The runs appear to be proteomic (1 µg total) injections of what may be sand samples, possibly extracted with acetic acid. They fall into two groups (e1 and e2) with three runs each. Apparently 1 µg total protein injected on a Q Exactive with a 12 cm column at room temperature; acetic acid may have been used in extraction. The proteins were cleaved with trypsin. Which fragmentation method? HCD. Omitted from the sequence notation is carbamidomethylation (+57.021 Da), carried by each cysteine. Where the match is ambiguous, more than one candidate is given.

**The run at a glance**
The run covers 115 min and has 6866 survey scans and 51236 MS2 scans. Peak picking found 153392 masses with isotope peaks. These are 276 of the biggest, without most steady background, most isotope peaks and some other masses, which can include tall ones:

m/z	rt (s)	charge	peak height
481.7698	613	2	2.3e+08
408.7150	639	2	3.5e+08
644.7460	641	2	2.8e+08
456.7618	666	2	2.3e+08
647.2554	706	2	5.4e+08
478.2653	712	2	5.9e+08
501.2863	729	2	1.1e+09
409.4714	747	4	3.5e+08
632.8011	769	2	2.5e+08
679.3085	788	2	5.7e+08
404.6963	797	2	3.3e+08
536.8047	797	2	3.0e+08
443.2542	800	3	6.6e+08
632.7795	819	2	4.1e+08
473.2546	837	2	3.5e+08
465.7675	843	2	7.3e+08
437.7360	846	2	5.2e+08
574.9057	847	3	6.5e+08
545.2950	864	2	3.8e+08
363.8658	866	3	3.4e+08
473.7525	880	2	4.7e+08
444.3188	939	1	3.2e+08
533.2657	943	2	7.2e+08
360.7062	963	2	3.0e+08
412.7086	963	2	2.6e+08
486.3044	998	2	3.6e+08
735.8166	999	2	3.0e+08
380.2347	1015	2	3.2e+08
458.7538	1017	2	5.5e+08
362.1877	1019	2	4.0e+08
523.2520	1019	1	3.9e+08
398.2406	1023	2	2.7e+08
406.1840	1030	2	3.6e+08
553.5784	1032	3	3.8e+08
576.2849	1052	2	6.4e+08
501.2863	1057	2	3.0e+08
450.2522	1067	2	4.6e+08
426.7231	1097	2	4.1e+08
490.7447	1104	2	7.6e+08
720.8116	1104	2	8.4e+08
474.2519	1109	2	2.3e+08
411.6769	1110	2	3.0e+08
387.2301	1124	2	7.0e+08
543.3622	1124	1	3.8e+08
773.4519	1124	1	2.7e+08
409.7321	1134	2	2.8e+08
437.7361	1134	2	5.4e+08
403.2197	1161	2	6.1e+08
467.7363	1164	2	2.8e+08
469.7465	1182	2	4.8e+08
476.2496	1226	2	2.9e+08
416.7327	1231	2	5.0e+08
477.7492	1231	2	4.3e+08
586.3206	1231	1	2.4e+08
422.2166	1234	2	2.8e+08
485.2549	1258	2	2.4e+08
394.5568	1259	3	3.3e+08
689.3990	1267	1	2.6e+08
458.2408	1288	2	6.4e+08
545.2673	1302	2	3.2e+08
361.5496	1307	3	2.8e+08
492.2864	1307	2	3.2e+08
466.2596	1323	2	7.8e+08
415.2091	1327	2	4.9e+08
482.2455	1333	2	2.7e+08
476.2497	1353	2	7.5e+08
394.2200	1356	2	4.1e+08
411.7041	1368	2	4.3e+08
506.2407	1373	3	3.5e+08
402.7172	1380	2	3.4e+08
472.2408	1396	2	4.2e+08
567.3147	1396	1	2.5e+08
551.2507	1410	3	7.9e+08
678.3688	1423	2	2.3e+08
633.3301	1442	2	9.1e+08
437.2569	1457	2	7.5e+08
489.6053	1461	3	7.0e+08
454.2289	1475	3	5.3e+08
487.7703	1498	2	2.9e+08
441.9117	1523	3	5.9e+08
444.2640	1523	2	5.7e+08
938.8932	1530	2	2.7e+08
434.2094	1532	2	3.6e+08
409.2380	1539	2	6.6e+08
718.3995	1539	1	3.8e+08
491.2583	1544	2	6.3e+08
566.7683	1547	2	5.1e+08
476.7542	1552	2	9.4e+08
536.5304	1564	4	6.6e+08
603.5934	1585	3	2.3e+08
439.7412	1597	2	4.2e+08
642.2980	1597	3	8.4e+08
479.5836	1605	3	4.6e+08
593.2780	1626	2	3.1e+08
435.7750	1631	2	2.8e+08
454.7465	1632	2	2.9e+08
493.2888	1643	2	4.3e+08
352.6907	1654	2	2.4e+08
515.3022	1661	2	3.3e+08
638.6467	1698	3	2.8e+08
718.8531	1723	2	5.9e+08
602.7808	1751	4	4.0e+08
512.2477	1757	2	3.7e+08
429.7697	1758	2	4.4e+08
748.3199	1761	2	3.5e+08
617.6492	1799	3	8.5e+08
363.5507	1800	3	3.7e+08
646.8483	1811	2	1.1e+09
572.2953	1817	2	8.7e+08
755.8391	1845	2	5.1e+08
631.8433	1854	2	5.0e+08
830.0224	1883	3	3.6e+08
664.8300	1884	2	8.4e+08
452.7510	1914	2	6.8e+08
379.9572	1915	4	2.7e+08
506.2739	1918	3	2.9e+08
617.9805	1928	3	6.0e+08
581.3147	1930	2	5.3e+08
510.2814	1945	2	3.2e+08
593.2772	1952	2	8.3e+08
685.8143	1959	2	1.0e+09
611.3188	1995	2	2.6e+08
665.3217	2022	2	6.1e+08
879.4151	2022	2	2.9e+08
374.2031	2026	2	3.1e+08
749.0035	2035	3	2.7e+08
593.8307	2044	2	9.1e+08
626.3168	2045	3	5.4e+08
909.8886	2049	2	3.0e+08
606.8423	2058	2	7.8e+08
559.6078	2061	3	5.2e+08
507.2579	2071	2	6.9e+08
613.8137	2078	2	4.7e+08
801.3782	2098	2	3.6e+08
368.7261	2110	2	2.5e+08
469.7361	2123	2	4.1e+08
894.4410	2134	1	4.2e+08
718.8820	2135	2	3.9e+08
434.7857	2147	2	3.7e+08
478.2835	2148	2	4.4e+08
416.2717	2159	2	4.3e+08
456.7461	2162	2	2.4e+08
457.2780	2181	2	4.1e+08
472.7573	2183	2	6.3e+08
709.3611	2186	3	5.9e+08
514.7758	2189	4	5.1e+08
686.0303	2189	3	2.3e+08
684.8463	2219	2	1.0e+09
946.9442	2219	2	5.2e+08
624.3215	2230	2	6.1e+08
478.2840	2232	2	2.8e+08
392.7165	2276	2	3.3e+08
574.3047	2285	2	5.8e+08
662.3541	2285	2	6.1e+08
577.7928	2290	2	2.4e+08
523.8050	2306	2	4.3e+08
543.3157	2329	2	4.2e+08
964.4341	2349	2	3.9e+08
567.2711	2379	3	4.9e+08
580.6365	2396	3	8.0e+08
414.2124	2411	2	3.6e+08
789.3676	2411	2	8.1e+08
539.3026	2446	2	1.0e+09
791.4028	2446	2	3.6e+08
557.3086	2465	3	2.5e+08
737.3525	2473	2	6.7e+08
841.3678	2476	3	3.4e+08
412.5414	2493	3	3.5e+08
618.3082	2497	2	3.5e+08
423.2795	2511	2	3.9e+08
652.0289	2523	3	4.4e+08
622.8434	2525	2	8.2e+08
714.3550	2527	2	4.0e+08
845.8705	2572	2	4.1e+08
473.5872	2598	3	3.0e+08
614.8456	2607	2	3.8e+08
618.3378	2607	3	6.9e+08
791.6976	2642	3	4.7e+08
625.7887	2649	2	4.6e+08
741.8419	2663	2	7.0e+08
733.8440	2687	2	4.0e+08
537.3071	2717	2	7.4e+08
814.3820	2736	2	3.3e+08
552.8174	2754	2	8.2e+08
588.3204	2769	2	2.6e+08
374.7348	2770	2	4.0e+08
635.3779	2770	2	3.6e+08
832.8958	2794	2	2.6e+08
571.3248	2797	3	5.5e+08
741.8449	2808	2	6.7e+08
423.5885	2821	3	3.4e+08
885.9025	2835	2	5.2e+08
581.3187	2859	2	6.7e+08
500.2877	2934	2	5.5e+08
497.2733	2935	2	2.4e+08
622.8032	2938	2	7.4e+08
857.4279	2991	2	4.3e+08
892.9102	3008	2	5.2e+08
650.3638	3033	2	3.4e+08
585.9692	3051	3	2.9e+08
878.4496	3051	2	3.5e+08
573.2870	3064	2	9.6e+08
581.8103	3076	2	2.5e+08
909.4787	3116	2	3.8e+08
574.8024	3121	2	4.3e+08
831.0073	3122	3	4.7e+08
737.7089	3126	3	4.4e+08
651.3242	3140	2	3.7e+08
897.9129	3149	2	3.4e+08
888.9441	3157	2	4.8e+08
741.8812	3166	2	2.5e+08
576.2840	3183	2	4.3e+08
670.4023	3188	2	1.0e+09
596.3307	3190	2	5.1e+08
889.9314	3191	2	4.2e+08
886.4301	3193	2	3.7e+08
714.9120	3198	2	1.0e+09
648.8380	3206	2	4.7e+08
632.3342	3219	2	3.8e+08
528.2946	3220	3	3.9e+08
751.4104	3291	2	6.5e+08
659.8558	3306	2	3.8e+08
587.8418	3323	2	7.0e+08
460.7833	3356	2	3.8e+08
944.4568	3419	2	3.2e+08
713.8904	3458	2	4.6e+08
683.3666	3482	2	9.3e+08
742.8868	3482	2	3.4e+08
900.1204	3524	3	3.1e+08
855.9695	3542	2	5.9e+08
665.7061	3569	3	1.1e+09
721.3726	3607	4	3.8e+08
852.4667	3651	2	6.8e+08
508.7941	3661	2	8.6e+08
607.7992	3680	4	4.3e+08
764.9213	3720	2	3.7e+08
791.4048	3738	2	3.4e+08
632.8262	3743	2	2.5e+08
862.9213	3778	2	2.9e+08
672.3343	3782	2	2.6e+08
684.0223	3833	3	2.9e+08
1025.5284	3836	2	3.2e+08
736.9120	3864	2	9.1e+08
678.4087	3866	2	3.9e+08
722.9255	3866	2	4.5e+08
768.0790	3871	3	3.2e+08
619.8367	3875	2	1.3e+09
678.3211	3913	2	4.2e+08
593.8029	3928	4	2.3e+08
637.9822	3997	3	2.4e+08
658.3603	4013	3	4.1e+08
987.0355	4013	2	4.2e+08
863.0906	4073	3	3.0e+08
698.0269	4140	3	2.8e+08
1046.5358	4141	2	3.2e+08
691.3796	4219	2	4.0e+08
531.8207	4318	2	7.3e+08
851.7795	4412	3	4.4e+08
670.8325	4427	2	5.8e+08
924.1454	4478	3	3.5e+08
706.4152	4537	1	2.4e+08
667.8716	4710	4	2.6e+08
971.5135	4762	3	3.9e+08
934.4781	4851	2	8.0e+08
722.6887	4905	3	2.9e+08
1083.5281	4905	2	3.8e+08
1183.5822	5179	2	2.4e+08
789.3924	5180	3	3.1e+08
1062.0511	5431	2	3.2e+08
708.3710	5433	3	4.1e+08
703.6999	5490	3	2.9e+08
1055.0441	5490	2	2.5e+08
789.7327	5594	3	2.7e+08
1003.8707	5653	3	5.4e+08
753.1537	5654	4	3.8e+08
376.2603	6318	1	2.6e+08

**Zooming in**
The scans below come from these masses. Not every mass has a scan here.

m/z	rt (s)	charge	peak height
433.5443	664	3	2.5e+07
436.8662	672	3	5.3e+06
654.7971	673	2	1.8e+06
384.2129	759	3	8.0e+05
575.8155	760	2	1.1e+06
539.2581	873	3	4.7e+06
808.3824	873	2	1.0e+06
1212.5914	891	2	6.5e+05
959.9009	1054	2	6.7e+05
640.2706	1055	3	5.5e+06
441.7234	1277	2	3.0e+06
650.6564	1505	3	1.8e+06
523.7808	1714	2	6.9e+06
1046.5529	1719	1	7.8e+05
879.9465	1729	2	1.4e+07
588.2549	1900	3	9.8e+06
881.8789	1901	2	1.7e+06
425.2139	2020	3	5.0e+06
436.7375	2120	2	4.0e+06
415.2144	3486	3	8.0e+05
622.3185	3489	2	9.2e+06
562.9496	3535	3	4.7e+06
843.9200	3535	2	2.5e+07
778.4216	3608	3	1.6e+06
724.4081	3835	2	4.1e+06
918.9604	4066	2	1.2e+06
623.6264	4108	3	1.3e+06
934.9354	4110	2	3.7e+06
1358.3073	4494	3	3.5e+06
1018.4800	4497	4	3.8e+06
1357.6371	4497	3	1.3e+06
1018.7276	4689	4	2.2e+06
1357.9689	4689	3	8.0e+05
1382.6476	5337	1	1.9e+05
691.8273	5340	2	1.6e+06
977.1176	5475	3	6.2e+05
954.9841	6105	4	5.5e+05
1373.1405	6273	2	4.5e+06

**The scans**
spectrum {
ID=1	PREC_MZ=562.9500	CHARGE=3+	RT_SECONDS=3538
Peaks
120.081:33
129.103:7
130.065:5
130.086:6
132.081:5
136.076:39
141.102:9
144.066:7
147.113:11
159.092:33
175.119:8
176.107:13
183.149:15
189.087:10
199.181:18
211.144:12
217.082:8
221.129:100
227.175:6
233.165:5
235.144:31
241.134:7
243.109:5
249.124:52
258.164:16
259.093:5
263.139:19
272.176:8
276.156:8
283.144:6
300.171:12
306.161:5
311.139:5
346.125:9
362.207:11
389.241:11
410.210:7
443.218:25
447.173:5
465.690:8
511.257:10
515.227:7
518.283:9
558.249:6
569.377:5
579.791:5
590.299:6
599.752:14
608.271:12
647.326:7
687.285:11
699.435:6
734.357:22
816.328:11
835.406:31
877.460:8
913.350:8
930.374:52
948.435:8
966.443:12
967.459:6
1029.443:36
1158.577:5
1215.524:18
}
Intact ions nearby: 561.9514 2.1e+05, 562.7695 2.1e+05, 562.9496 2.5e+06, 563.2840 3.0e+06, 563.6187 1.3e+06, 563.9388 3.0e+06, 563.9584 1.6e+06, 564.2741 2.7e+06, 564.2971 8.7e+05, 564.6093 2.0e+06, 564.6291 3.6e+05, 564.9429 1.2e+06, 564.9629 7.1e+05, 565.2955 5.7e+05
Fragment assignments: 136.08 [immonium Y]; 120.08 [immonium F]; 235.14 [a2]; 835.41 [y7]; 734.36 [y6]; 263.14 [b2]; 966.44 [y8]; 389.24 [y3]; 147.11 [y1]; 511.26 [b4]; 518.28 [y4]; 346.13 [internal SEE]; 276.16 [y2]; 948.44 [y8-H2O]; 129.10 [y1-H2O]; 647.33 [y5]; 410.21 [b3]; 130.09 [y1-NH3]; 590.30 [b5-H2O]; 579.79 [y10-H2O²⁺]; 1158.58 [y10-H2O]; 447.17 [internal TSEE]
Shortlist: {"VYFTPLMTSEELEK": "99%"}
Apparently also in the isolation window: TFLIWVNEEDHMR/3 at m/z 563.94, with 175.12 [y1]; 249.12 [b2]; 306.16 [y2]; 362.21 [b3]; 443.22 [y3]; 558.25 [y4]; 687.29 [y5]; 816.33 [y6]; 930.37 [y7]; 1029.44 [y8]; 1215.52 [y9]

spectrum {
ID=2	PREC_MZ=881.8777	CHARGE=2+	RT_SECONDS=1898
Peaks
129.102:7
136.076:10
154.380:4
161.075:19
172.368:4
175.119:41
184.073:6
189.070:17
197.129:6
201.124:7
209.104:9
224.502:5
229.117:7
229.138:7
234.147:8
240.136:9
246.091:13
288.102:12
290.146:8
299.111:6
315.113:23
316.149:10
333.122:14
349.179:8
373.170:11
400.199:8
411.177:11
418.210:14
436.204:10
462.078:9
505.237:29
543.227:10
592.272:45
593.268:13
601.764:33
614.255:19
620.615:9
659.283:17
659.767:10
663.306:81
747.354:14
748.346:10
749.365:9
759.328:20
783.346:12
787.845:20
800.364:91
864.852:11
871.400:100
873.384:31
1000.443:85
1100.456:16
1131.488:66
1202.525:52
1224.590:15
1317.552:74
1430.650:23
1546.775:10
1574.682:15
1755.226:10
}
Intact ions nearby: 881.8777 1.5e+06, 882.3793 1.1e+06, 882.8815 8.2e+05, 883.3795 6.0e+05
Fragment assignments: 871.40 [y8]; 800.36 [y7]; 1000.44 [y9]; 663.31 [y6]; 1317.55 [y12]; 1131.49 [y10]; 1202.53 [y11]; 592.27 [y5]; 175.12 [y1]; 601.76 [y11²⁺]; 505.24 [y4]; 1430.65 [y13]; 315.11 [b4-H2O]; 787.85 [y15²⁺]; 759.33 [y14²⁺]; 161.08 [a2]; 614.26 [b7-H2O]; 189.07 [b2]; 659.28 [y12²⁺]; 1100.46 [b11]; 1574.68 [y15]; 418.21 [y3]; 333.12 [b4]; 246.09 [b3]; 783.35 [y7-NH3]; 373.17 [internal GSLD]; 436.20 [y8²⁺]; 316.15 [internal SLD]; 543.23 [b6-H2O]; 209.10 [internal AH]; 400.20 [y3-H2O]; 290.15 [y2]; 229.12 [internal LD]; 201.12 [internal SL]
Shortlist: {"GMGSLDAMEAHASSQDR": "99%"}

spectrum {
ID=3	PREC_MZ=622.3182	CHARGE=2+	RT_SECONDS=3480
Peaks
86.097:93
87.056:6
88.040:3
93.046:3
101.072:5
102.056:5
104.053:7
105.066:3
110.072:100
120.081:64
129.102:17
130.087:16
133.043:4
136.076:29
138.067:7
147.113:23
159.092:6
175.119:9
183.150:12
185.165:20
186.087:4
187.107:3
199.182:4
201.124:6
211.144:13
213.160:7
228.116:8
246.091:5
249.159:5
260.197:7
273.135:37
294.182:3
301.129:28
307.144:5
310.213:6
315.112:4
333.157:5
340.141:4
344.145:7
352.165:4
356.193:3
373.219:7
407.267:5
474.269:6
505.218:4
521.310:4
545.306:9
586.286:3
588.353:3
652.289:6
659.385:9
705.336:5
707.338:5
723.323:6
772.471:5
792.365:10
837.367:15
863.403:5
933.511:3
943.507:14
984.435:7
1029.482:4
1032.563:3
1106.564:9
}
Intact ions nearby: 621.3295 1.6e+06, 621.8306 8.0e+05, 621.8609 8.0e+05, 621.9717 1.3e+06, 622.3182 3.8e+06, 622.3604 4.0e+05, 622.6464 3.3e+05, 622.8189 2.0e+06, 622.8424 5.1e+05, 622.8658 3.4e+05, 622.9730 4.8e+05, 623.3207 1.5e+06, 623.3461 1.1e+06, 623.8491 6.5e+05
Fragment assignments: 110.07 [immonium H]; 86.10 [immonium L/I]; 120.08 [immonium F]; 273.14 [a2]; 136.08 [immonium Y]; 301.13 [b2]; 147.11 [y1]; 129.10 [y1-H2O]; 130.09 [y1-NH3]; 837.37 [b7]; 943.51 [y8]; 1106.56 [y9]; 984.44 [b8]; 260.20 [y2]; 87.06 [immonium N]; 723.32 [b6]; 652.29 [b5]; 333.16 [internal FAN]; 407.27 [y3]; 186.09 [internal AN]; 352.17 [internal GFF]; 521.31 [y4]; 340.14 [b3-H2O]; 505.22 [b4]
Shortlist: {"HYGFFANFLK": "99%"}

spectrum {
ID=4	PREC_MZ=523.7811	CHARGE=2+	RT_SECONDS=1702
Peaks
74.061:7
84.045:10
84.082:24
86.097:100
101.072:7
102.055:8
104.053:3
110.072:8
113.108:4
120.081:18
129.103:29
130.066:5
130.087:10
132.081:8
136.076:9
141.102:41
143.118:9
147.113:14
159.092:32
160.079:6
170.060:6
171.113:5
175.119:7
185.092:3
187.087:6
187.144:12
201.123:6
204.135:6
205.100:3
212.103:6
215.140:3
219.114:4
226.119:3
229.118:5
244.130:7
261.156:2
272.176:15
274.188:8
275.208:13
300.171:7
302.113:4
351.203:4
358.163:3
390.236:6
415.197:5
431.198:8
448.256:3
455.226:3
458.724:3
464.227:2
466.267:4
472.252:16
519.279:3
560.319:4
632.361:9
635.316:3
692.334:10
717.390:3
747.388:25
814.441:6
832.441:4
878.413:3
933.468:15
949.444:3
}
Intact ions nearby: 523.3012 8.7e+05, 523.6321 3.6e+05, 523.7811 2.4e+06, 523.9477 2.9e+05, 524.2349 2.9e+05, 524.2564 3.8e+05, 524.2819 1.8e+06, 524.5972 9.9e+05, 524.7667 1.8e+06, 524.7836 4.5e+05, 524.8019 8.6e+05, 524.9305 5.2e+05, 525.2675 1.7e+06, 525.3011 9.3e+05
Fragment assignments: 86.10 [immonium L/I]; 159.09 [immonium W]; 129.10 [y1-H2O]; 747.39 [y6]; 84.08 [immonium K-NH3]; 272.18 [a2]; 933.47 [y7]; 147.11 [y1]; 275.21 [y2]; 130.09 [y1-NH3]; 84.05 [immonium E-H2O]; 632.36 [y5]; 102.06 [immonium E]; 244.13 [internal DK]; 300.17 [b2]; 390.24 [y3]; 201.12 [internal DL-CO]; 415.20 [b3]; 229.12 [internal DL]; 302.11 [internal WD]; 519.28 [y4]; 358.16 [internal DLE]; 458.72 [y7-NH3²⁺]
Shortlist: {"IWDLEDKK": "90%", "LWDLEDKK": "5%"}
These differ only by I and L, which have the same mass.

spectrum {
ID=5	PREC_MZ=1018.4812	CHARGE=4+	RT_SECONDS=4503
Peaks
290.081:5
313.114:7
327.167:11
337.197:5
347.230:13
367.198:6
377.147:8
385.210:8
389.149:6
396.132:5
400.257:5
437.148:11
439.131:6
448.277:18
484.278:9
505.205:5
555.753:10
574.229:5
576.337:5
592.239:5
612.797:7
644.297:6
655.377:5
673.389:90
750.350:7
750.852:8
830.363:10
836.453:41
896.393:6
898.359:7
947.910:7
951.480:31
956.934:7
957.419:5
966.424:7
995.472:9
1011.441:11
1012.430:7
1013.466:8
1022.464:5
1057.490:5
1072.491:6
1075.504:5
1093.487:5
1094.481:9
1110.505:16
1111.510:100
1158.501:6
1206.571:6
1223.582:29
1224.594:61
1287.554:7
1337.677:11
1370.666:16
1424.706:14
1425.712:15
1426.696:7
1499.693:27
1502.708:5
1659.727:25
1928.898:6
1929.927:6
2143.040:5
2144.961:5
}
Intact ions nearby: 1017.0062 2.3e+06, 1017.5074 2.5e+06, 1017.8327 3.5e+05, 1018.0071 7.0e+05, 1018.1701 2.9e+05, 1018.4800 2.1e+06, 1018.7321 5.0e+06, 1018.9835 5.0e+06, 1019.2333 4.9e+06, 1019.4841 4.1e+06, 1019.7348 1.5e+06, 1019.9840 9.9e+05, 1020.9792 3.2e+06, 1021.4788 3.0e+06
Fragment assignments: 1111.51 [y9]; 673.39 [y6]; 1224.59 [y10]; 836.45 [y7]; 951.48 [y8]; 1223.58 [b11]; 1499.69 [b13]; 1659.73 [b14]; 448.28 [y4]; 1110.51 [b10]; 1370.67 [b12]; 1425.71 [y12 13C]; 1424.71 [y12]; 347.23 [y3]; 1337.68 [y11]; 437.15 [internal FEC]; 327.17 [internal PQT]; 830.36 [b14²⁺]; 555.75 [b10²⁺]; 995.47 [b9]; 1094.48 [y9-NH3]; 484.28 [internal PSSLV]; 385.21 [internal PSSL]; 377.15 [internal FND]; 1013.47 [b18-H2O²⁺]; 750.85 [b13²⁺ 13C]; 612.80 [y10²⁺]; 750.35 [b13²⁺]; 896.39 [b8]; 389.15 [internal ICD]; 439.13 [internal CDY]; 1928.90 [y16]; 337.20 [y6²⁺]; 1022.46 [b18²⁺]; 505.21 [internal FNDQ]; 290.08 [internal EC]; 655.38 [y6-H2O]; 957.42 [b17-NH3²⁺]; 1093.49 [b10-NH3]; 576.34 [y5]
Shortlist: {"VLSCQNGHVDIFECPSSLVFNDQSLICDYPQTSLK": "99%"}

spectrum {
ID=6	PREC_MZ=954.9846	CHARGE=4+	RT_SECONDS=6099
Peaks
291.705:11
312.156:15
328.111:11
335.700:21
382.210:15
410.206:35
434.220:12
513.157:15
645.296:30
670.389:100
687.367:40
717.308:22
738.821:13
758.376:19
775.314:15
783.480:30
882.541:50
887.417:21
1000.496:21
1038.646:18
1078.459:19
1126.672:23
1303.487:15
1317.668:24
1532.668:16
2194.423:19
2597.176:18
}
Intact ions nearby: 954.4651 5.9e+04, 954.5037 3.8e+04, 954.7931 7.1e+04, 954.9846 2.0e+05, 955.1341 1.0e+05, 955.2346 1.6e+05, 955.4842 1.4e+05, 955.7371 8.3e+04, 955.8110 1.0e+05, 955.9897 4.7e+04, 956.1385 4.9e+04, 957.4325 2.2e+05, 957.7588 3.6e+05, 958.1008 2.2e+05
Fragment assignments: 670.39 [y6]; 882.54 [y8]; 783.48 [y7]; 717.31 [internal PDDFEL]; 1000.50 [b9]; 335.70 [y6²⁺]; 887.42 [b8]; 758.38 [b7]; 1038.65 [y10]; 312.16 [internal PVD]
Shortlist: {"AVIPDDFELPVDAFDIPICYDGDLSGVVIPEGLVR at M+1": "60%"}

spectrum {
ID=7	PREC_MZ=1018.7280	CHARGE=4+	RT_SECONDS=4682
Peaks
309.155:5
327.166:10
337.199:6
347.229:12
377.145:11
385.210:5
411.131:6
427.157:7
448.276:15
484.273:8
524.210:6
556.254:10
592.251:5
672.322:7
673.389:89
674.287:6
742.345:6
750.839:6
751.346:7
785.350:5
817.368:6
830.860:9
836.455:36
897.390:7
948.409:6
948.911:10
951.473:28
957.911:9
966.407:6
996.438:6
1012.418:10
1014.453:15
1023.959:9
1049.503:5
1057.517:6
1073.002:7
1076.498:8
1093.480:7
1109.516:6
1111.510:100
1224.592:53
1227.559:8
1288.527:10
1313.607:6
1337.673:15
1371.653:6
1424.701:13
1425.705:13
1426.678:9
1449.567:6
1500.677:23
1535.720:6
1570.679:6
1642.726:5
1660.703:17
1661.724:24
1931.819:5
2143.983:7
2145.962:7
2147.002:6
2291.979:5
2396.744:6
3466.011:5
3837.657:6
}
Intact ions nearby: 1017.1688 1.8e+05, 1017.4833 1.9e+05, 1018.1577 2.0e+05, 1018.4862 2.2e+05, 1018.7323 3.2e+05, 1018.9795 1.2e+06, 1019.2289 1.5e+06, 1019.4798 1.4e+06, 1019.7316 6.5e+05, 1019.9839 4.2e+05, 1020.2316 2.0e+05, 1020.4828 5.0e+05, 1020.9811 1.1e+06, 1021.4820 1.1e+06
Compared with scan 5, the neutral mass is about 0.99 Da heavier. Shared peaks include scan 5's y4, y6, y6²⁺, y7, y8, y9, y11 and y12. Moved by the same mass, divided by the ion's charge: scan 5's b8 to 897.39, b9 to 996.44, b10²⁺ to 556.25, b11 to 1224.59, b12 to 1371.65.
Fragment assignments: 1111.51 [y9]; 673.39 [y6]; 1224.59 [b11]; 836.46 [y7]; 951.47 [y8]; 1500.68 [b13]; 1660.70 [b14]; 1014.45 [p-NH3⁴⁺]; 1337.67 [y11]; 448.28 [y4]; 1425.71 [y12 13C]; 1424.70 [y12]; 347.23 [y3]; 377.15 [internal FND]; 327.17 [internal PQT]; 556.25 [b10²⁺]; 830.86 [b14²⁺]; 957.91 [b17-NH3²⁺]; 484.27 [internal PSSLV]; 2143.98 [b19]; 751.35 [b13²⁺ 13C]; 1093.48 [b10-H2O]; 897.39 [b8]; 750.84 [b13²⁺]; 966.41 [b17²⁺]; 337.20 [y6²⁺]; 1371.65 [b12]; 996.44 [b9]; 1535.72 [y13-NH3]; 1642.73 [b14-H2O]; 1931.82 [b17]; 385.21 [internal PSSL]; 309.16 [internal PQT-H2O]
Shortlist: {"VLSCQN[+0.9840]GHVDIFECPSSLVFNDQSLICDYPQTSLK": "85%", "VLSCQ[+0.9840]NGHVDIFECPSSLVFNDQSLICDYPQTSLK": "5%"}
Positional isomers that this scan does not fully resolve.

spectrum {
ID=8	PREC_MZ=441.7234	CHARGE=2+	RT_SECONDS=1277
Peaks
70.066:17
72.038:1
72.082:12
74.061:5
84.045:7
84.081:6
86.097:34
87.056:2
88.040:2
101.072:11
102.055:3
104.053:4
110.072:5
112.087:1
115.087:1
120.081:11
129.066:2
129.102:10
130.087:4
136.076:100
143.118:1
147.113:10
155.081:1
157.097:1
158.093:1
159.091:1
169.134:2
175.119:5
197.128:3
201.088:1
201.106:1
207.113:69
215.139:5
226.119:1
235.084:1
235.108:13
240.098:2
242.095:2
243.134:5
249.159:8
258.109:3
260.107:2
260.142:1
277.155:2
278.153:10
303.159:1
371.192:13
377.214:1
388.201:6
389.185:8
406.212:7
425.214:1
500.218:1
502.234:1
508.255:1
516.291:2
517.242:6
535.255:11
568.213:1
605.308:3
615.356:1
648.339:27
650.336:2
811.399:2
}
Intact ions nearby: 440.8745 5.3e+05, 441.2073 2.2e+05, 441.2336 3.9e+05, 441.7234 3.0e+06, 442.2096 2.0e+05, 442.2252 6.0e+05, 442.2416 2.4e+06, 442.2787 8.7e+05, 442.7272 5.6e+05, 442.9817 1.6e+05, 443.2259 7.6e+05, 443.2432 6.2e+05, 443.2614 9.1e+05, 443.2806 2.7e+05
Fragment assignments: 136.08 [immonium Y]; 207.11 [a2]; 86.10 [immonium L/I]; 648.34 [y5]; 371.19 [internal LEQ]; 235.11 [b2]; 101.07 [immonium Q]; 535.26 [y4]; 147.11 [y1]; 278.15 [y2]; 129.10 [y1-H2O]; 389.19 [y3-NH3]; 249.16 [internal YL-CO]; 406.21 [y3]; 84.05 [immonium E-H2O]; 84.08 [immonium K-NH3]; 388.20 [y3-H2O]; 517.24 [y4-H2O]; 215.14 [internal LE-CO]; 243.13 [internal LE]; 130.09 [y1-NH3]; 104.05 [immonium M]; 258.11 [internal EQ]; 102.06 [immonium E]; 811.40 [y6]; 240.10 [internal EQ-H2O]; 277.16 [internal YL]; 260.11 [internal QM]; 502.23 [internal LEQM]; 260.14 [y2-H2O]
Shortlist: {"AYLEQMK": "99%"}

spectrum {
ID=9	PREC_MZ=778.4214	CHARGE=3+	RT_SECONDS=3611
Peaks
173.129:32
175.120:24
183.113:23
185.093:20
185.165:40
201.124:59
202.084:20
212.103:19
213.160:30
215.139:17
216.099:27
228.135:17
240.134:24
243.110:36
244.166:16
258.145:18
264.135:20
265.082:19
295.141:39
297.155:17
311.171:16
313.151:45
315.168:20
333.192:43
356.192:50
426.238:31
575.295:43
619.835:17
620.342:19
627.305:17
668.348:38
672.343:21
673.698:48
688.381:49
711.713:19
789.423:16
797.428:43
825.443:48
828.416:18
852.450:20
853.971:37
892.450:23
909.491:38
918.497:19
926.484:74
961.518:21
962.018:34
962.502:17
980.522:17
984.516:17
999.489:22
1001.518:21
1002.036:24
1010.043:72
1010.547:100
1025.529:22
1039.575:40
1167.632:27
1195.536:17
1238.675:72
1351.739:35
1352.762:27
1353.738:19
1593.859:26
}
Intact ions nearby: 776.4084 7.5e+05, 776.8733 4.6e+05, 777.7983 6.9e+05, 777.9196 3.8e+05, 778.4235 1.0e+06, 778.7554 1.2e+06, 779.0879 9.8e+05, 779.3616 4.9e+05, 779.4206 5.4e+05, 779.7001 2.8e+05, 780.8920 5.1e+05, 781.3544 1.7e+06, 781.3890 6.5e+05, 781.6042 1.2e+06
Fragment assignments: 1010.55 [y17²⁺ 13C]; 926.48 [y7]; 1010.04 [y17²⁺]; 1238.68 [y10]; 201.12 [b2]; 356.19 [internal QIN]; 688.38 [y5]; 673.70 [y17³⁺]; 825.44 [y6]; 313.15 [internal PSQ]; 575.30 [y4]; 333.19 [y2]; 797.43 [y13²⁺]; 1039.58 [y8]; 295.14 [internal PSQ-H2O]; 909.49 [y15-NH3²⁺]; 853.97 [y14²⁺]; 243.11 [internal NQ]; 1351.74 [y11]; 962.02 [y16²⁺ 13C]; 173.13 [a2]; 426.24 [internal PSQI]; 216.10 [internal SQ]; 1167.63 [y9]; 1593.86 [y13]; 183.11 [b2-H2O]; 961.52 [y16²⁺]; 1001.52 [y17-NH3²⁺]; 185.09 [internal PS]; 315.17 [b3]; 202.08 [internal SN]; 711.71 [y18³⁺]; 620.34 [y10²⁺ 13C]; 212.10 [internal NP]; 627.31 [b6]; 297.16 [b3-H2O]; 619.84 [y10²⁺]; 215.14 [internal IT]; 228.14 [internal IN]
Shortlist: {"LSNPSQINQLAQITHLNQWK": "99%"}

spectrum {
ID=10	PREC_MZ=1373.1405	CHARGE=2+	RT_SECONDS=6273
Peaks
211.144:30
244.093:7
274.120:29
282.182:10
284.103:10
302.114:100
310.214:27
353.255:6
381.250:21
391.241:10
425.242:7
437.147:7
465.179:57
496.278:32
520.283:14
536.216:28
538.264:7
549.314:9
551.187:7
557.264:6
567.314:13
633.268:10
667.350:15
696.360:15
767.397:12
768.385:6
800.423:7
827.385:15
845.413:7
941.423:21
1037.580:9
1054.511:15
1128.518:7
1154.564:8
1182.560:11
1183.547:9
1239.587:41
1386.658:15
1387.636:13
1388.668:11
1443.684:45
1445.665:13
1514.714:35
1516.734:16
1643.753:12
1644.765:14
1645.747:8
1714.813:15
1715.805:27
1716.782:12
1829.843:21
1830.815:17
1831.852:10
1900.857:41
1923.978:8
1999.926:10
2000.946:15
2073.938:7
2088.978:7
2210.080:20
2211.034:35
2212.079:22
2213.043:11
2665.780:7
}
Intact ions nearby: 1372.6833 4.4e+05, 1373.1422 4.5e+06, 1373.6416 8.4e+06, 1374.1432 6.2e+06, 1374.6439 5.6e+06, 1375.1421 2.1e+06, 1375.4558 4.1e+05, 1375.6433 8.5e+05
Fragment assignments: 302.11 [b2]; 465.18 [b3]; 1443.68 [y13]; 1239.59 [y11]; 1900.86 [y18]; 1514.71 [y14]; 496.28 [internal PIVAD]; 211.14 [internal PI]; 274.12 [a2]; 536.22 [b4]; 1715.81 [y16 13C]; 310.21 [internal PIV]; 941.42 [y7]; 381.25 [internal APIV]; 1829.84 [y17]; 2210.08 [y21]; 2000.95 [y19 13C]; 1054.51 [y8]; 827.39 [y6]; 1386.66 [y12]; 1714.81 [y16]; 667.35 [y5]; 1644.77 [y15 13C]; 520.28 [y4]; 567.31 [internal PIVADA]; 1643.75 [y15]; 1182.56 [y10]; 391.24 [y3]; 633.27 [b5]; 284.10 [b2-H2O]; 1999.93 [y19]; 282.18 [internal API]; 845.41 [b7]; 437.15 [internal CFE]
Shortlist: {"DWYAPIVADAEAGFGGALNCFELMK": "99%"}

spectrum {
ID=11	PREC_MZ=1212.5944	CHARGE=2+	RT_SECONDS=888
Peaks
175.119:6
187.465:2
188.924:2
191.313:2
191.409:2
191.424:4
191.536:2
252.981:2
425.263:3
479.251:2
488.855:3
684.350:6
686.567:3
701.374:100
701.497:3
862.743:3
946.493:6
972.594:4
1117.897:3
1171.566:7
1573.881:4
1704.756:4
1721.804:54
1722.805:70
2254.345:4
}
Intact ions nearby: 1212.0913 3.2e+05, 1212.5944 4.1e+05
Fragment assignments: none
Shortlist: not identified

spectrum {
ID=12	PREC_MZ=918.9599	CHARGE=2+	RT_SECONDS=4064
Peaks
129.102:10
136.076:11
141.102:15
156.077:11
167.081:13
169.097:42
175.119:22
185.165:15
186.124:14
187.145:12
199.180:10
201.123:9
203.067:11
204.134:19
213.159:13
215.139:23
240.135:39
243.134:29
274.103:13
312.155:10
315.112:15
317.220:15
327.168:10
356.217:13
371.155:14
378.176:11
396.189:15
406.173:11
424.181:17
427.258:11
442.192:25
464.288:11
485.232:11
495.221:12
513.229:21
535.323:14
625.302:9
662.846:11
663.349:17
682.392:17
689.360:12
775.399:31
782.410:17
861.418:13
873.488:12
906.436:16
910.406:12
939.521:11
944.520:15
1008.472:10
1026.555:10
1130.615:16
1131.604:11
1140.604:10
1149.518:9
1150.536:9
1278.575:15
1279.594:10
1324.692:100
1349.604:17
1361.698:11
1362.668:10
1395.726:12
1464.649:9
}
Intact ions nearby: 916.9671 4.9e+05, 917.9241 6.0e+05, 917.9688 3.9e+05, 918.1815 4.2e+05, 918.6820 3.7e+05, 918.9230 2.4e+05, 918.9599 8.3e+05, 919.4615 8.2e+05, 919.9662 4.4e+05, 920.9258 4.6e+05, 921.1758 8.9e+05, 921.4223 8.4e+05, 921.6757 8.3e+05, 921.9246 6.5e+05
Fragment assignments: 1324.69 [y13]; 240.14 [internal APA]; 442.19 [b5]; 513.23 [b6]; 204.13 [y2]; 682.39 [y6]; 782.41 [y16²⁺]; 424.18 [b5-H2O]; 663.35 [y13²⁺ 13C]; 317.22 [y3]; 371.16 [b4]; 535.32 [y5]; 186.12 [y2-H2O]; 274.10 [b3]; 1395.73 [y14]; 689.36 [y14-H2O²⁺]; 495.22 [b6-H2O]; 203.07 [b2]; 464.29 [y4]; 939.52 [y9]; 662.85 [y13²⁺]; 485.23 [a6]; 327.17 [internal AAPS]; 1026.56 [y10]; 1140.60 [y11]; 129.10 [y1-H2O]
Shortlist: {"SDAPAAPSNSGSLFAFLGK": "99%"}

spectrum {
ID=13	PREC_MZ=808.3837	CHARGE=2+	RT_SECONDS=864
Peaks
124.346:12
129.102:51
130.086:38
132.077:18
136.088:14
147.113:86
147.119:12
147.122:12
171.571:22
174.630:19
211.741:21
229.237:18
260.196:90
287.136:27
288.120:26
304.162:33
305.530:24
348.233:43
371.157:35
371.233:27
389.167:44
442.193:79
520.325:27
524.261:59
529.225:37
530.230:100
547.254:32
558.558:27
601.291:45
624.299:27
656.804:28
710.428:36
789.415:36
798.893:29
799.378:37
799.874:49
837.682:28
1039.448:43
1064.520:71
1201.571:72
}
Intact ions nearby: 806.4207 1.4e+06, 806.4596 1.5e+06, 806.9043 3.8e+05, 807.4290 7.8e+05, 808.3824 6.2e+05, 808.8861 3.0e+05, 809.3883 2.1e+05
Fragment assignments: 260.20 [y2]; 147.11 [y1]; 1201.57 [y11]; 1064.52 [y10]; 129.10 [y1-H2O]; 799.87 [p-NH3²⁺]; 601.29 [y11²⁺]; 1039.45 [b10]; 130.09 [y1-NH3]; 799.38 [p-H2O²⁺]; 656.80 [y12-NH3²⁺]; 287.14 [b3]; 371.23 [y3-H2O]
Shortlist: {"ATNQHGSDEVSTELK": "90%"}

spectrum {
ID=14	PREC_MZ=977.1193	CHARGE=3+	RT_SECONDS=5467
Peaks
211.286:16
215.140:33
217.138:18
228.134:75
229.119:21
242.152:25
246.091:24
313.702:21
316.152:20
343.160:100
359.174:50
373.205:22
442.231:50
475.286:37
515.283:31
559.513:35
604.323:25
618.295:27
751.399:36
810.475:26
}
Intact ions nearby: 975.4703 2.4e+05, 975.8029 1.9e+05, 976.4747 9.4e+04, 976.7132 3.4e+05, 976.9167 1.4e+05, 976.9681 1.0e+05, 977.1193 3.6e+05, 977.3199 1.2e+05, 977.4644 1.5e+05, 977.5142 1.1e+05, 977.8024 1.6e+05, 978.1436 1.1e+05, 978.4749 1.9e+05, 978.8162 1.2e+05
Fragment assignments: none
Shortlist: unidentified

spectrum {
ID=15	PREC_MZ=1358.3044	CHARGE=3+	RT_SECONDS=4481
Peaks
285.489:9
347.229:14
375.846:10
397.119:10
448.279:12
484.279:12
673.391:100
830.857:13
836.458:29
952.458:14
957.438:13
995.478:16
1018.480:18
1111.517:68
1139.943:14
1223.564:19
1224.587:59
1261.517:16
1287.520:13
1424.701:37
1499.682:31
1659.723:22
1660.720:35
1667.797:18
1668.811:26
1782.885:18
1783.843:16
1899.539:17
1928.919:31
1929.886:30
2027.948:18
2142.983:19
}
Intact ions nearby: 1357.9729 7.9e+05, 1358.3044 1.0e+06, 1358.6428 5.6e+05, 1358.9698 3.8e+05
Fragment assignments: 673.39 [y6]; 1111.52 [y9]; 1224.59 [y10]; 1424.70 [y12]; 1660.72 [b14 13C]; 1499.68 [b13]; 1928.92 [y16]; 1929.89 [y33²⁺]; 836.46 [y7]; 1668.81 [y14 13C]; 1659.72 [b14]; 1223.56 [b11]; 2142.98 [b19]; 1667.80 [y14]; 2027.95 [y17]; 995.48 [b9]; 347.23 [y3]; 484.28 [internal PSSLV]; 448.28 [y4]
Shortlist: {"VLSCQNGHVDIFECPSSLVFNDQSLICDYPQTSLK at M+2": "70%", "VLSCQNGHVDIFECPSSLVFN[+0.9840]DQSLICDYPQTSLK at M+1": "20%"}
A deamidated peptide is hard to tell from a heavier isotope of the unmodified one.

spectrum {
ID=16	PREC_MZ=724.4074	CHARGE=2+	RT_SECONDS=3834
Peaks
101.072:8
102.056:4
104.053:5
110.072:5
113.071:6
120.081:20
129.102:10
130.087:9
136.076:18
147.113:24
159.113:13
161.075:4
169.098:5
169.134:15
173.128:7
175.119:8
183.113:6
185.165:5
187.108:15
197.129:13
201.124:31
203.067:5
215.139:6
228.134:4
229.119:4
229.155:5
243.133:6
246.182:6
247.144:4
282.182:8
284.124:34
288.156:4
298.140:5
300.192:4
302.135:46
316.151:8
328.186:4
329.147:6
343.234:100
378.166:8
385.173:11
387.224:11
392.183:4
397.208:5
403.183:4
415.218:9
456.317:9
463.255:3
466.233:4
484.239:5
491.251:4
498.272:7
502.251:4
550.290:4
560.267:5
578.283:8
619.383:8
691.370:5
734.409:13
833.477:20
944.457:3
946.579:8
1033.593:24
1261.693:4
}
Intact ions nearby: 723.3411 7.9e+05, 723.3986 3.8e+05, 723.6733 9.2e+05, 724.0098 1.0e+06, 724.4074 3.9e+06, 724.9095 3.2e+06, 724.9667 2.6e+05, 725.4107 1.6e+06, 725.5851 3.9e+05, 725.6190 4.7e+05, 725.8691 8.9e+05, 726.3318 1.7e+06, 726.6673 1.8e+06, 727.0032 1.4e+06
Fragment assignments: 343.23 [y3]; 302.14 [b3]; 284.12 [b3-H2O]; 201.12 [internal IS]; 1033.59 [y9]; 147.11 [y1]; 833.48 [y7]; 136.08 [immonium Y]; 169.13 [internal PV-CO]; 187.11 [b2]; 734.41 [y6]; 159.11 [a2]; 197.13 [internal PV]; 387.22 [a4]; 129.10 [y1-H2O]; 456.32 [y4]; 415.22 [b4]; 130.09 [y1-NH3]; 378.17 [internal VDY]; 316.15 [internal SDI]; 282.18 [internal SLV-H2O]; 619.38 [y5]; 173.13 [internal IS-CO]; 246.18 [y2]; 183.11 [internal IS-H2O]; 169.10 [b2-H2O]; 484.24 [b5-H2O]; 298.14 [internal SDI-H2O]; 229.16 [y2-NH3]; 203.07 [internal SD]; 397.21 [b4-H2O]; 229.12 [internal DI]; 300.19 [internal SLV]; 491.25 [internal LVDY]; 403.18 [internal SDIS]; 502.25 [b5]; 392.18 [internal DYI]; 328.19 [internal LVD]
Shortlist: {"VSDISLVDYIPVK": "99%"}

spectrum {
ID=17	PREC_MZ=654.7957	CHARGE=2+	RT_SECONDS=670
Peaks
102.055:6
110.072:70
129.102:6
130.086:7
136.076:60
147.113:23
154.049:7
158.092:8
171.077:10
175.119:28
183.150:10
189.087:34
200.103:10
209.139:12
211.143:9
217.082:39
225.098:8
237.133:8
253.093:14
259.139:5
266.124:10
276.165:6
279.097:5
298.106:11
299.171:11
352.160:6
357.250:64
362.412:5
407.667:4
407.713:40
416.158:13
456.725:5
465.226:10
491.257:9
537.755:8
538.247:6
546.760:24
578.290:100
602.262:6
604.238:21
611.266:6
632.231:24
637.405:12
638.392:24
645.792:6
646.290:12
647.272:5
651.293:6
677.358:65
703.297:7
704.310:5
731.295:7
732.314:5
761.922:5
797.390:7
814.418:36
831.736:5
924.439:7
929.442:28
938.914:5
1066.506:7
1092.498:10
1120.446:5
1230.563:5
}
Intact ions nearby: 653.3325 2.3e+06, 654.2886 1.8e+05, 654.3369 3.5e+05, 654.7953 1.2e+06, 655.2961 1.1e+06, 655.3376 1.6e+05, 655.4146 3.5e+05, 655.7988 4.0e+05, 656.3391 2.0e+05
Fragment assignments: 578.29 [y5]; 110.07 [immonium H]; 677.36 [y6]; 136.08 [immonium Y]; 407.71 [y7²⁺]; 217.08 [b2]; 814.42 [y7]; 189.09 [a2]; 175.12 [y1]; 929.44 [y8]; 632.23 [b5]; 546.76 [y9²⁺]; 604.24 [a5]; 253.09 [internal DH]; 416.16 [internal YDH]; 209.14 [internal HV-CO]; 1092.50 [y9]; 465.23 [y8²⁺]; 491.26 [y4]; 158.09 [y1-NH3]; 537.76 [y9-H2O²⁺]; 237.13 [internal HV]; 225.10 [internal DH-CO]; 797.39 [y7-NH3]; 731.30 [b6]; 645.79 [p-H2O²⁺]; 538.25 [y9-NH3²⁺]; 276.17 [y2]; 352.16 [internal DHV]; 102.06 [immonium E]; 279.10 [internal YD]; 259.14 [y2-NH3]
Shortlist: {"SEYDHVSNTTR": "99%"}

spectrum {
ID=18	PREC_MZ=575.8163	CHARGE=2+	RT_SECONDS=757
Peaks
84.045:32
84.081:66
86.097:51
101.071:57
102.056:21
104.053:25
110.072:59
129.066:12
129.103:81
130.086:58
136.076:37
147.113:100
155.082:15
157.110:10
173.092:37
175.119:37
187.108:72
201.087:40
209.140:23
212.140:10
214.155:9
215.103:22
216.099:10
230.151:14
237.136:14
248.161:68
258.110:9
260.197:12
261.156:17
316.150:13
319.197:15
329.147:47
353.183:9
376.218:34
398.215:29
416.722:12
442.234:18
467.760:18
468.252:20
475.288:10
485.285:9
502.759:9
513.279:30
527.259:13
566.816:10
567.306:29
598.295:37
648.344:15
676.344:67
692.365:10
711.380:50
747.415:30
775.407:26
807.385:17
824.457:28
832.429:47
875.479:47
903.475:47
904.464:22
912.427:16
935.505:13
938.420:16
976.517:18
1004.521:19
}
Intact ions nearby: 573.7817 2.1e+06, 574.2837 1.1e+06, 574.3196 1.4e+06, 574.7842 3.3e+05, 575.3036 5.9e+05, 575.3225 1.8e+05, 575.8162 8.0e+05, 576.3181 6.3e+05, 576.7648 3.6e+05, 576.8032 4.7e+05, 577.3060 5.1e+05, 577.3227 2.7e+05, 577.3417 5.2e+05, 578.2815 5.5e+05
Fragment assignments: 147.11 [y1]; 129.10 [y1-H2O]; 248.16 [y2]; 676.34 [b6]; 84.08 [immonium K-NH3]; 130.09 [y1-NH3]; 875.48 [a9]; 832.43 [b8]; 903.48 [b9]; 136.08 [immonium Y]; 376.22 [y4]; 84.05 [immonium E-H2O]; 747.42 [a7]; 513.28 [b5]; 567.31 [p-NH3²⁺]; 775.41 [b7]; 102.06 [immonium E]; 1004.52 [b10]; 976.52 [y10-H2O]; 442.23 [b4]; 319.20 [y3]; 648.34 [a6]; 230.15 [y2-H2O]; 416.72 [b8²⁺]; 475.29 [y5]; 566.82 [p-H2O²⁺]; 692.37 [y7-NH3]; 485.29 [a5]; 502.76 [b10²⁺]
Shortlist: {"RGEVAYVGATK": "99%"}

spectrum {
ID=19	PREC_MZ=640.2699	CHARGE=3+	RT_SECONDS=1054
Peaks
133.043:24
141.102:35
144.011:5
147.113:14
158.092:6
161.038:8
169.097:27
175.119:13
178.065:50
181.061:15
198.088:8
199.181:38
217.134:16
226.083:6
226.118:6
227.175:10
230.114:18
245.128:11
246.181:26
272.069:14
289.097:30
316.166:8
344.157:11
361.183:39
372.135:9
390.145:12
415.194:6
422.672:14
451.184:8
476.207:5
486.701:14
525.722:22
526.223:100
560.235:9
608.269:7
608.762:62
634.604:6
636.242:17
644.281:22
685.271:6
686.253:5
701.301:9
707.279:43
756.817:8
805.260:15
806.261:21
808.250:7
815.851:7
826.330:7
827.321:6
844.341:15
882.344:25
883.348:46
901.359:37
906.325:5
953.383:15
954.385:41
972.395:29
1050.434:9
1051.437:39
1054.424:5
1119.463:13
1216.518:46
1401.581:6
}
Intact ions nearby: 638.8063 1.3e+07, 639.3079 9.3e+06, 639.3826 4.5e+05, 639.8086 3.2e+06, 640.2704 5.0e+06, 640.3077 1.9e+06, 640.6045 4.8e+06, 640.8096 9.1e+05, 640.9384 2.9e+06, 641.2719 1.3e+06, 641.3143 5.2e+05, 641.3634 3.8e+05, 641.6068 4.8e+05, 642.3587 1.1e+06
Fragment assignments: 608.76 [y11²⁺]; 1216.52 [y11]; 883.35 [y8-H2O]; 707.28 [y6]; 954.39 [y9-H2O]; 361.18 [y3]; 901.36 [y8]; 141.10 [internal AP-CO]; 289.10 [b2]; 972.40 [y9]; 169.10 [internal AP]; 133.04 [a1]; 644.28 [y12²⁺]; 230.11 [internal QT]; 636.24 [y5]; 217.13 [internal PF-CO]; 844.34 [y7]; 422.67 [y7²⁺]; 486.70 [y9²⁺]; 272.07 [b2-NH3]; 175.12 [y1]; 1119.46 [y10]; 390.15 [b3]; 344.16 [y3-NH3]; 245.13 [internal PF]; 372.14 [b3-H2O]; 560.24 [y10²⁺]; 701.30 [y13²⁺]; 756.82 [y14-NH3²⁺]; 316.17 [internal APF]; 451.18 [y8²⁺]; 815.85 [y15²⁺]; 826.33 [y7-H2O]; 158.09 [y1-NH3]; 415.19 [internal TQNA]; 685.27 [b6-H2O]; 686.25 [b6-NH3]; 476.21 [y4]
Shortlist: {"CQTQNAPFAGHACDGER": "99%"}
Apparently also in the isolation window: IIPAGGCSCDVK/2 at m/z 638.81, with 147.11 [y1]; 227.18 [b2]; 246.18 [y2]; 608.27 [y5]; 882.34 [y8]; 953.38 [y9]; 1050.43 [y10]

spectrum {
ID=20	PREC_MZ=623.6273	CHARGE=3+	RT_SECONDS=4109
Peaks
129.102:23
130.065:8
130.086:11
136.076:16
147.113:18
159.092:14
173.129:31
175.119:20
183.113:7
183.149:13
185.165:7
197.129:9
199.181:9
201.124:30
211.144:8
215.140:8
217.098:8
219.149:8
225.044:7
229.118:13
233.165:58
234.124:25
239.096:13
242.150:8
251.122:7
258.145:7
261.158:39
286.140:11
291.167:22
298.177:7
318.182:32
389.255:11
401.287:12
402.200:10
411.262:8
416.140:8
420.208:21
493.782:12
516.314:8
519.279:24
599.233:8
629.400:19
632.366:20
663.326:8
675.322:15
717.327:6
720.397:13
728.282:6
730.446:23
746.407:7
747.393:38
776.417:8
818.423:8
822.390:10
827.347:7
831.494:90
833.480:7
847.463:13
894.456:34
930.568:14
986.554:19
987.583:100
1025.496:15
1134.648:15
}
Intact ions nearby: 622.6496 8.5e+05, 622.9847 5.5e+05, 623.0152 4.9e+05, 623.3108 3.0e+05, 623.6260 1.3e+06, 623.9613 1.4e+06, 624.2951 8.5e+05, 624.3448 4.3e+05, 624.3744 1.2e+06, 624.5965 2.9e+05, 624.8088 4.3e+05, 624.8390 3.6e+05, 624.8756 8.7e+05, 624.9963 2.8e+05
Fragment assignments: 747.39 [y7]; 894.46 [y8]; 173.13 [a2]; 201.12 [b2]; 519.28 [y5]; 129.10 [y1-H2O]; 291.17 [y3]; 420.21 [y4]; 632.37 [y6]; 147.11 [y1]; 1025.50 [y9]; 286.14 [internal LGD]; 130.09 [y1-NH3]; 402.20 [y4-H2O]; 416.14 [internal GDNE]; 599.23 [b6-NH3]; 827.35 [b8-NH3]; 183.11 [b2-H2O]; 258.15 [b3]; 728.28 [b7-NH3]
Shortlist: {"SLGDNEEVMFDIVEGSK": "99%"}

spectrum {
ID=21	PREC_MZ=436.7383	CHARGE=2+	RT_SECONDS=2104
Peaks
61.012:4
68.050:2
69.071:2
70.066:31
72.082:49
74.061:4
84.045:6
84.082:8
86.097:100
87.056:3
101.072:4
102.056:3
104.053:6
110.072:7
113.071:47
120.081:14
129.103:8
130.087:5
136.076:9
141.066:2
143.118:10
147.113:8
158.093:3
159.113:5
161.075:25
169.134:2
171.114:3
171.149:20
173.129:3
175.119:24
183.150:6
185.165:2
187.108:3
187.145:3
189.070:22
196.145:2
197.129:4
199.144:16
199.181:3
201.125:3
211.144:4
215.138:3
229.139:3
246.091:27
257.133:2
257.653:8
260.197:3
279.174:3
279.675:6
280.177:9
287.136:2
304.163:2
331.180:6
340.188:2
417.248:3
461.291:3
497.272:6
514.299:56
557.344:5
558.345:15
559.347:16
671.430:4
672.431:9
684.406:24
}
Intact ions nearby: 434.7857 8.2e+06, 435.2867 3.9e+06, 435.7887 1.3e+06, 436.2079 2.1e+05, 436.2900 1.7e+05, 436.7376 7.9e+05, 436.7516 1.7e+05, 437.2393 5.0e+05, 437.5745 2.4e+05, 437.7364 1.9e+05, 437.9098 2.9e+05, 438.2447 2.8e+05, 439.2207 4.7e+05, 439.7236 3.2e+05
Fragment assignments: 86.10 [immonium L/I]; 514.30 [y4]; 70.07 [immonium P]; 246.09 [b3]; 161.08 [a2]; 175.12 [y1]; 684.41 [y6]; 189.07 [b2]; 143.12 [internal GL-CO]; 257.65 [y4²⁺]; 104.05 [immonium M]; 183.15 [internal LP-CO]; 497.27 [y4-NH3]; 84.05 [immonium E-H2O]; 211.14 [internal LP]; 171.11 [internal GL]; 417.25 [y3]; 102.06 [immonium E]; 158.09 [y1-NH3]; 304.16 [y2]; 340.19 [internal PLE]; 287.14 [y2-NH3]
Shortlist: {"GMGLPLER": "99%"}

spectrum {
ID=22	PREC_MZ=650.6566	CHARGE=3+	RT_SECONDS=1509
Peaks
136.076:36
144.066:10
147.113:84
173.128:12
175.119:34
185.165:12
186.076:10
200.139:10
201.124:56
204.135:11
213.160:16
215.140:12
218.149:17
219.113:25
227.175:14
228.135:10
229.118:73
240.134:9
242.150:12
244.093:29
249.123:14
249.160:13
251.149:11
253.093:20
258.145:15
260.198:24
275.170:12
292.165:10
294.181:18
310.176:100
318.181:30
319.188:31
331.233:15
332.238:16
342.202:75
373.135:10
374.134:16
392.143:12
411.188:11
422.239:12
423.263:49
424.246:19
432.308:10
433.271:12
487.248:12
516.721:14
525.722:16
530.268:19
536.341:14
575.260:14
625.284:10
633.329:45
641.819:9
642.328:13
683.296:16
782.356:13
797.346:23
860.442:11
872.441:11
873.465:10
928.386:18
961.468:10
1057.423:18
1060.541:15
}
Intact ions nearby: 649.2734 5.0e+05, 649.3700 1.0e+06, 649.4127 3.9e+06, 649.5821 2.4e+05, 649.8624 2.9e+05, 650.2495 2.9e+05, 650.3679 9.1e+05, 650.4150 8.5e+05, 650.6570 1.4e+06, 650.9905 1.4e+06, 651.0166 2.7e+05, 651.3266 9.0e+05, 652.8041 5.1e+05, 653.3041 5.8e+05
Fragment assignments: 147.11 [y1]; 253.09 [b2]; 525.72 [b9²⁺]; 575.26 [b10²⁺]; 516.72 [b9-H2O²⁺]; 625.28 [b5]
Shortlist: {"HDLMQSHSNVIENGAAVK": "85%"}

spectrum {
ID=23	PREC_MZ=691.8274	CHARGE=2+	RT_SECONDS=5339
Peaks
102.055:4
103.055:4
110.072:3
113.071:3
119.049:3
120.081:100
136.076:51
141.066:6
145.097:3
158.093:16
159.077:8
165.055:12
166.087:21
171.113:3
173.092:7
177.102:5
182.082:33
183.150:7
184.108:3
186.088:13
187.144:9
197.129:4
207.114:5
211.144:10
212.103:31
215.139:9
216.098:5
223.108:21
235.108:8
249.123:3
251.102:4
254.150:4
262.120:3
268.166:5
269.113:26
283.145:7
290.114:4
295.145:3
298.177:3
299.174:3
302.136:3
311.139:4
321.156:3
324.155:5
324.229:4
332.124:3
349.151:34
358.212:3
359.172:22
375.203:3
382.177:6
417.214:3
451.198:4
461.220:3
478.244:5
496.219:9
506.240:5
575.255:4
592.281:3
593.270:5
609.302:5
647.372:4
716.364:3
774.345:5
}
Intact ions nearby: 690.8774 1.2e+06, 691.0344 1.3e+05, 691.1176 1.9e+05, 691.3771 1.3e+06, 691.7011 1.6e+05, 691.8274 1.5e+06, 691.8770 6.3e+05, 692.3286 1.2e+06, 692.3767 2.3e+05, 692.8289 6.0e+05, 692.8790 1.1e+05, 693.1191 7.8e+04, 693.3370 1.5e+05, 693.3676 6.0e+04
Fragment assignments: 120.08 [immonium F]; 136.08 [immonium Y]; 349.15 [b3]; 182.08 [y1]; 212.10 [internal PN]; 269.11 [y2]; 359.17 [internal PNF]; 158.09 [a2]; 186.09 [b2]; 211.14 [internal LP]; 496.22 [b4]; 235.11 [internal AY]; 183.15 [internal LP-CO]; 283.15 [internal YF-CO]; 382.18 [internal AYF]; 506.24 [internal PNFF]; 609.30 [b5]; 207.11 [internal AY-CO]; 593.27 [internal PNFFS]; 774.35 [y6]; 251.10 [y2-H2O]; 311.14 [internal YF]; 321.16 [a3]; 184.11 [internal PN-CO]; 358.21 [internal FLP]; 592.28 [b5-NH3]; 332.12 [b3-NH3]; 295.15 [internal FF]; 262.12 [internal NF]
Shortlist: {"NAYFLPNFFSY": "99%"}

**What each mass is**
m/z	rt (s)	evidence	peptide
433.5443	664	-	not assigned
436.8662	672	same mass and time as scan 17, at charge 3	SEYDHVSNTTR
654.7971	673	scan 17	SEYDHVSNTTR
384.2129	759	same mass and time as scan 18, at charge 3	RGEVAYVGATK
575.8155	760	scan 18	RGEVAYVGATK
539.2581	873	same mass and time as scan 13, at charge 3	ATNQHGSDEVSTELK
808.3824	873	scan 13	ATNQHGSDEVSTELK
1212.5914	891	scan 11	not assigned
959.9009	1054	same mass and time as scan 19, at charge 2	CQTQNAPFAGHACDGER
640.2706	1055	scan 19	CQTQNAPFAGHACDGER
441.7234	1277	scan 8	AYLEQMK
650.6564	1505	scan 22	HDLMQSHSNVIENGAAVK
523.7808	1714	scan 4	IWDLEDKK
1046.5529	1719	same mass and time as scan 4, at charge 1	IWDLEDKK
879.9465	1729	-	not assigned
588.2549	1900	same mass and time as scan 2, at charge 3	GMGSLDAMEAHASSQDR
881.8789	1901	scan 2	GMGSLDAMEAHASSQDR
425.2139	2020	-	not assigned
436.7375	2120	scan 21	GMGLPLER
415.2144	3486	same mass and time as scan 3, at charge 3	HYGFFANFLK
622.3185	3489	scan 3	HYGFFANFLK
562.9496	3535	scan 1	VYFTPLMTSEELEK
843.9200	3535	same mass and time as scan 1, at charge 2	VYFTPLMTSEELEK
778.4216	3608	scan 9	LSNPSQINQLAQITHLNQWK
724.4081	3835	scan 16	VSDISLVDYIPVK
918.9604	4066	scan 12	SDAPAAPSNSGSLFAFLGK
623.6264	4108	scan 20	SLGDNEEVMFDIVEGSK
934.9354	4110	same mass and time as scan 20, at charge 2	SLGDNEEVMFDIVEGSK
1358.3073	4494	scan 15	VLSCQNGHVDIFECPSSLVFNDQSLICDYPQTSLK at M+2 (uncertain)
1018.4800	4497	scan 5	VLSCQNGHVDIFECPSSLVFNDQSLICDYPQTSLK
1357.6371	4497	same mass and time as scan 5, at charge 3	VLSCQNGHVDIFECPSSLVFNDQSLICDYPQTSLK
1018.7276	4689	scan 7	VLSCQN[+0.9840]GHVDIFECPSSLVFNDQSLICDYPQTSLK (site uncertain)
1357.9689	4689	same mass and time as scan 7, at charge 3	VLSCQN[+0.9840]GHVDIFECPSSLVFNDQSLICDYPQTSLK (site uncertain)
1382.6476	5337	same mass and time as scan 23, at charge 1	NAYFLPNFFSY
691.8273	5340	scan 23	NAYFLPNFFSY
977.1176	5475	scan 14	not assigned
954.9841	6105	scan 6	AVIPDDFELPVDAFDIPICYDGDLSGVVIPEGLVR at M+1 (uncertain)
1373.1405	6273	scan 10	DWYAPIVADAEAGFGGALNCFELMK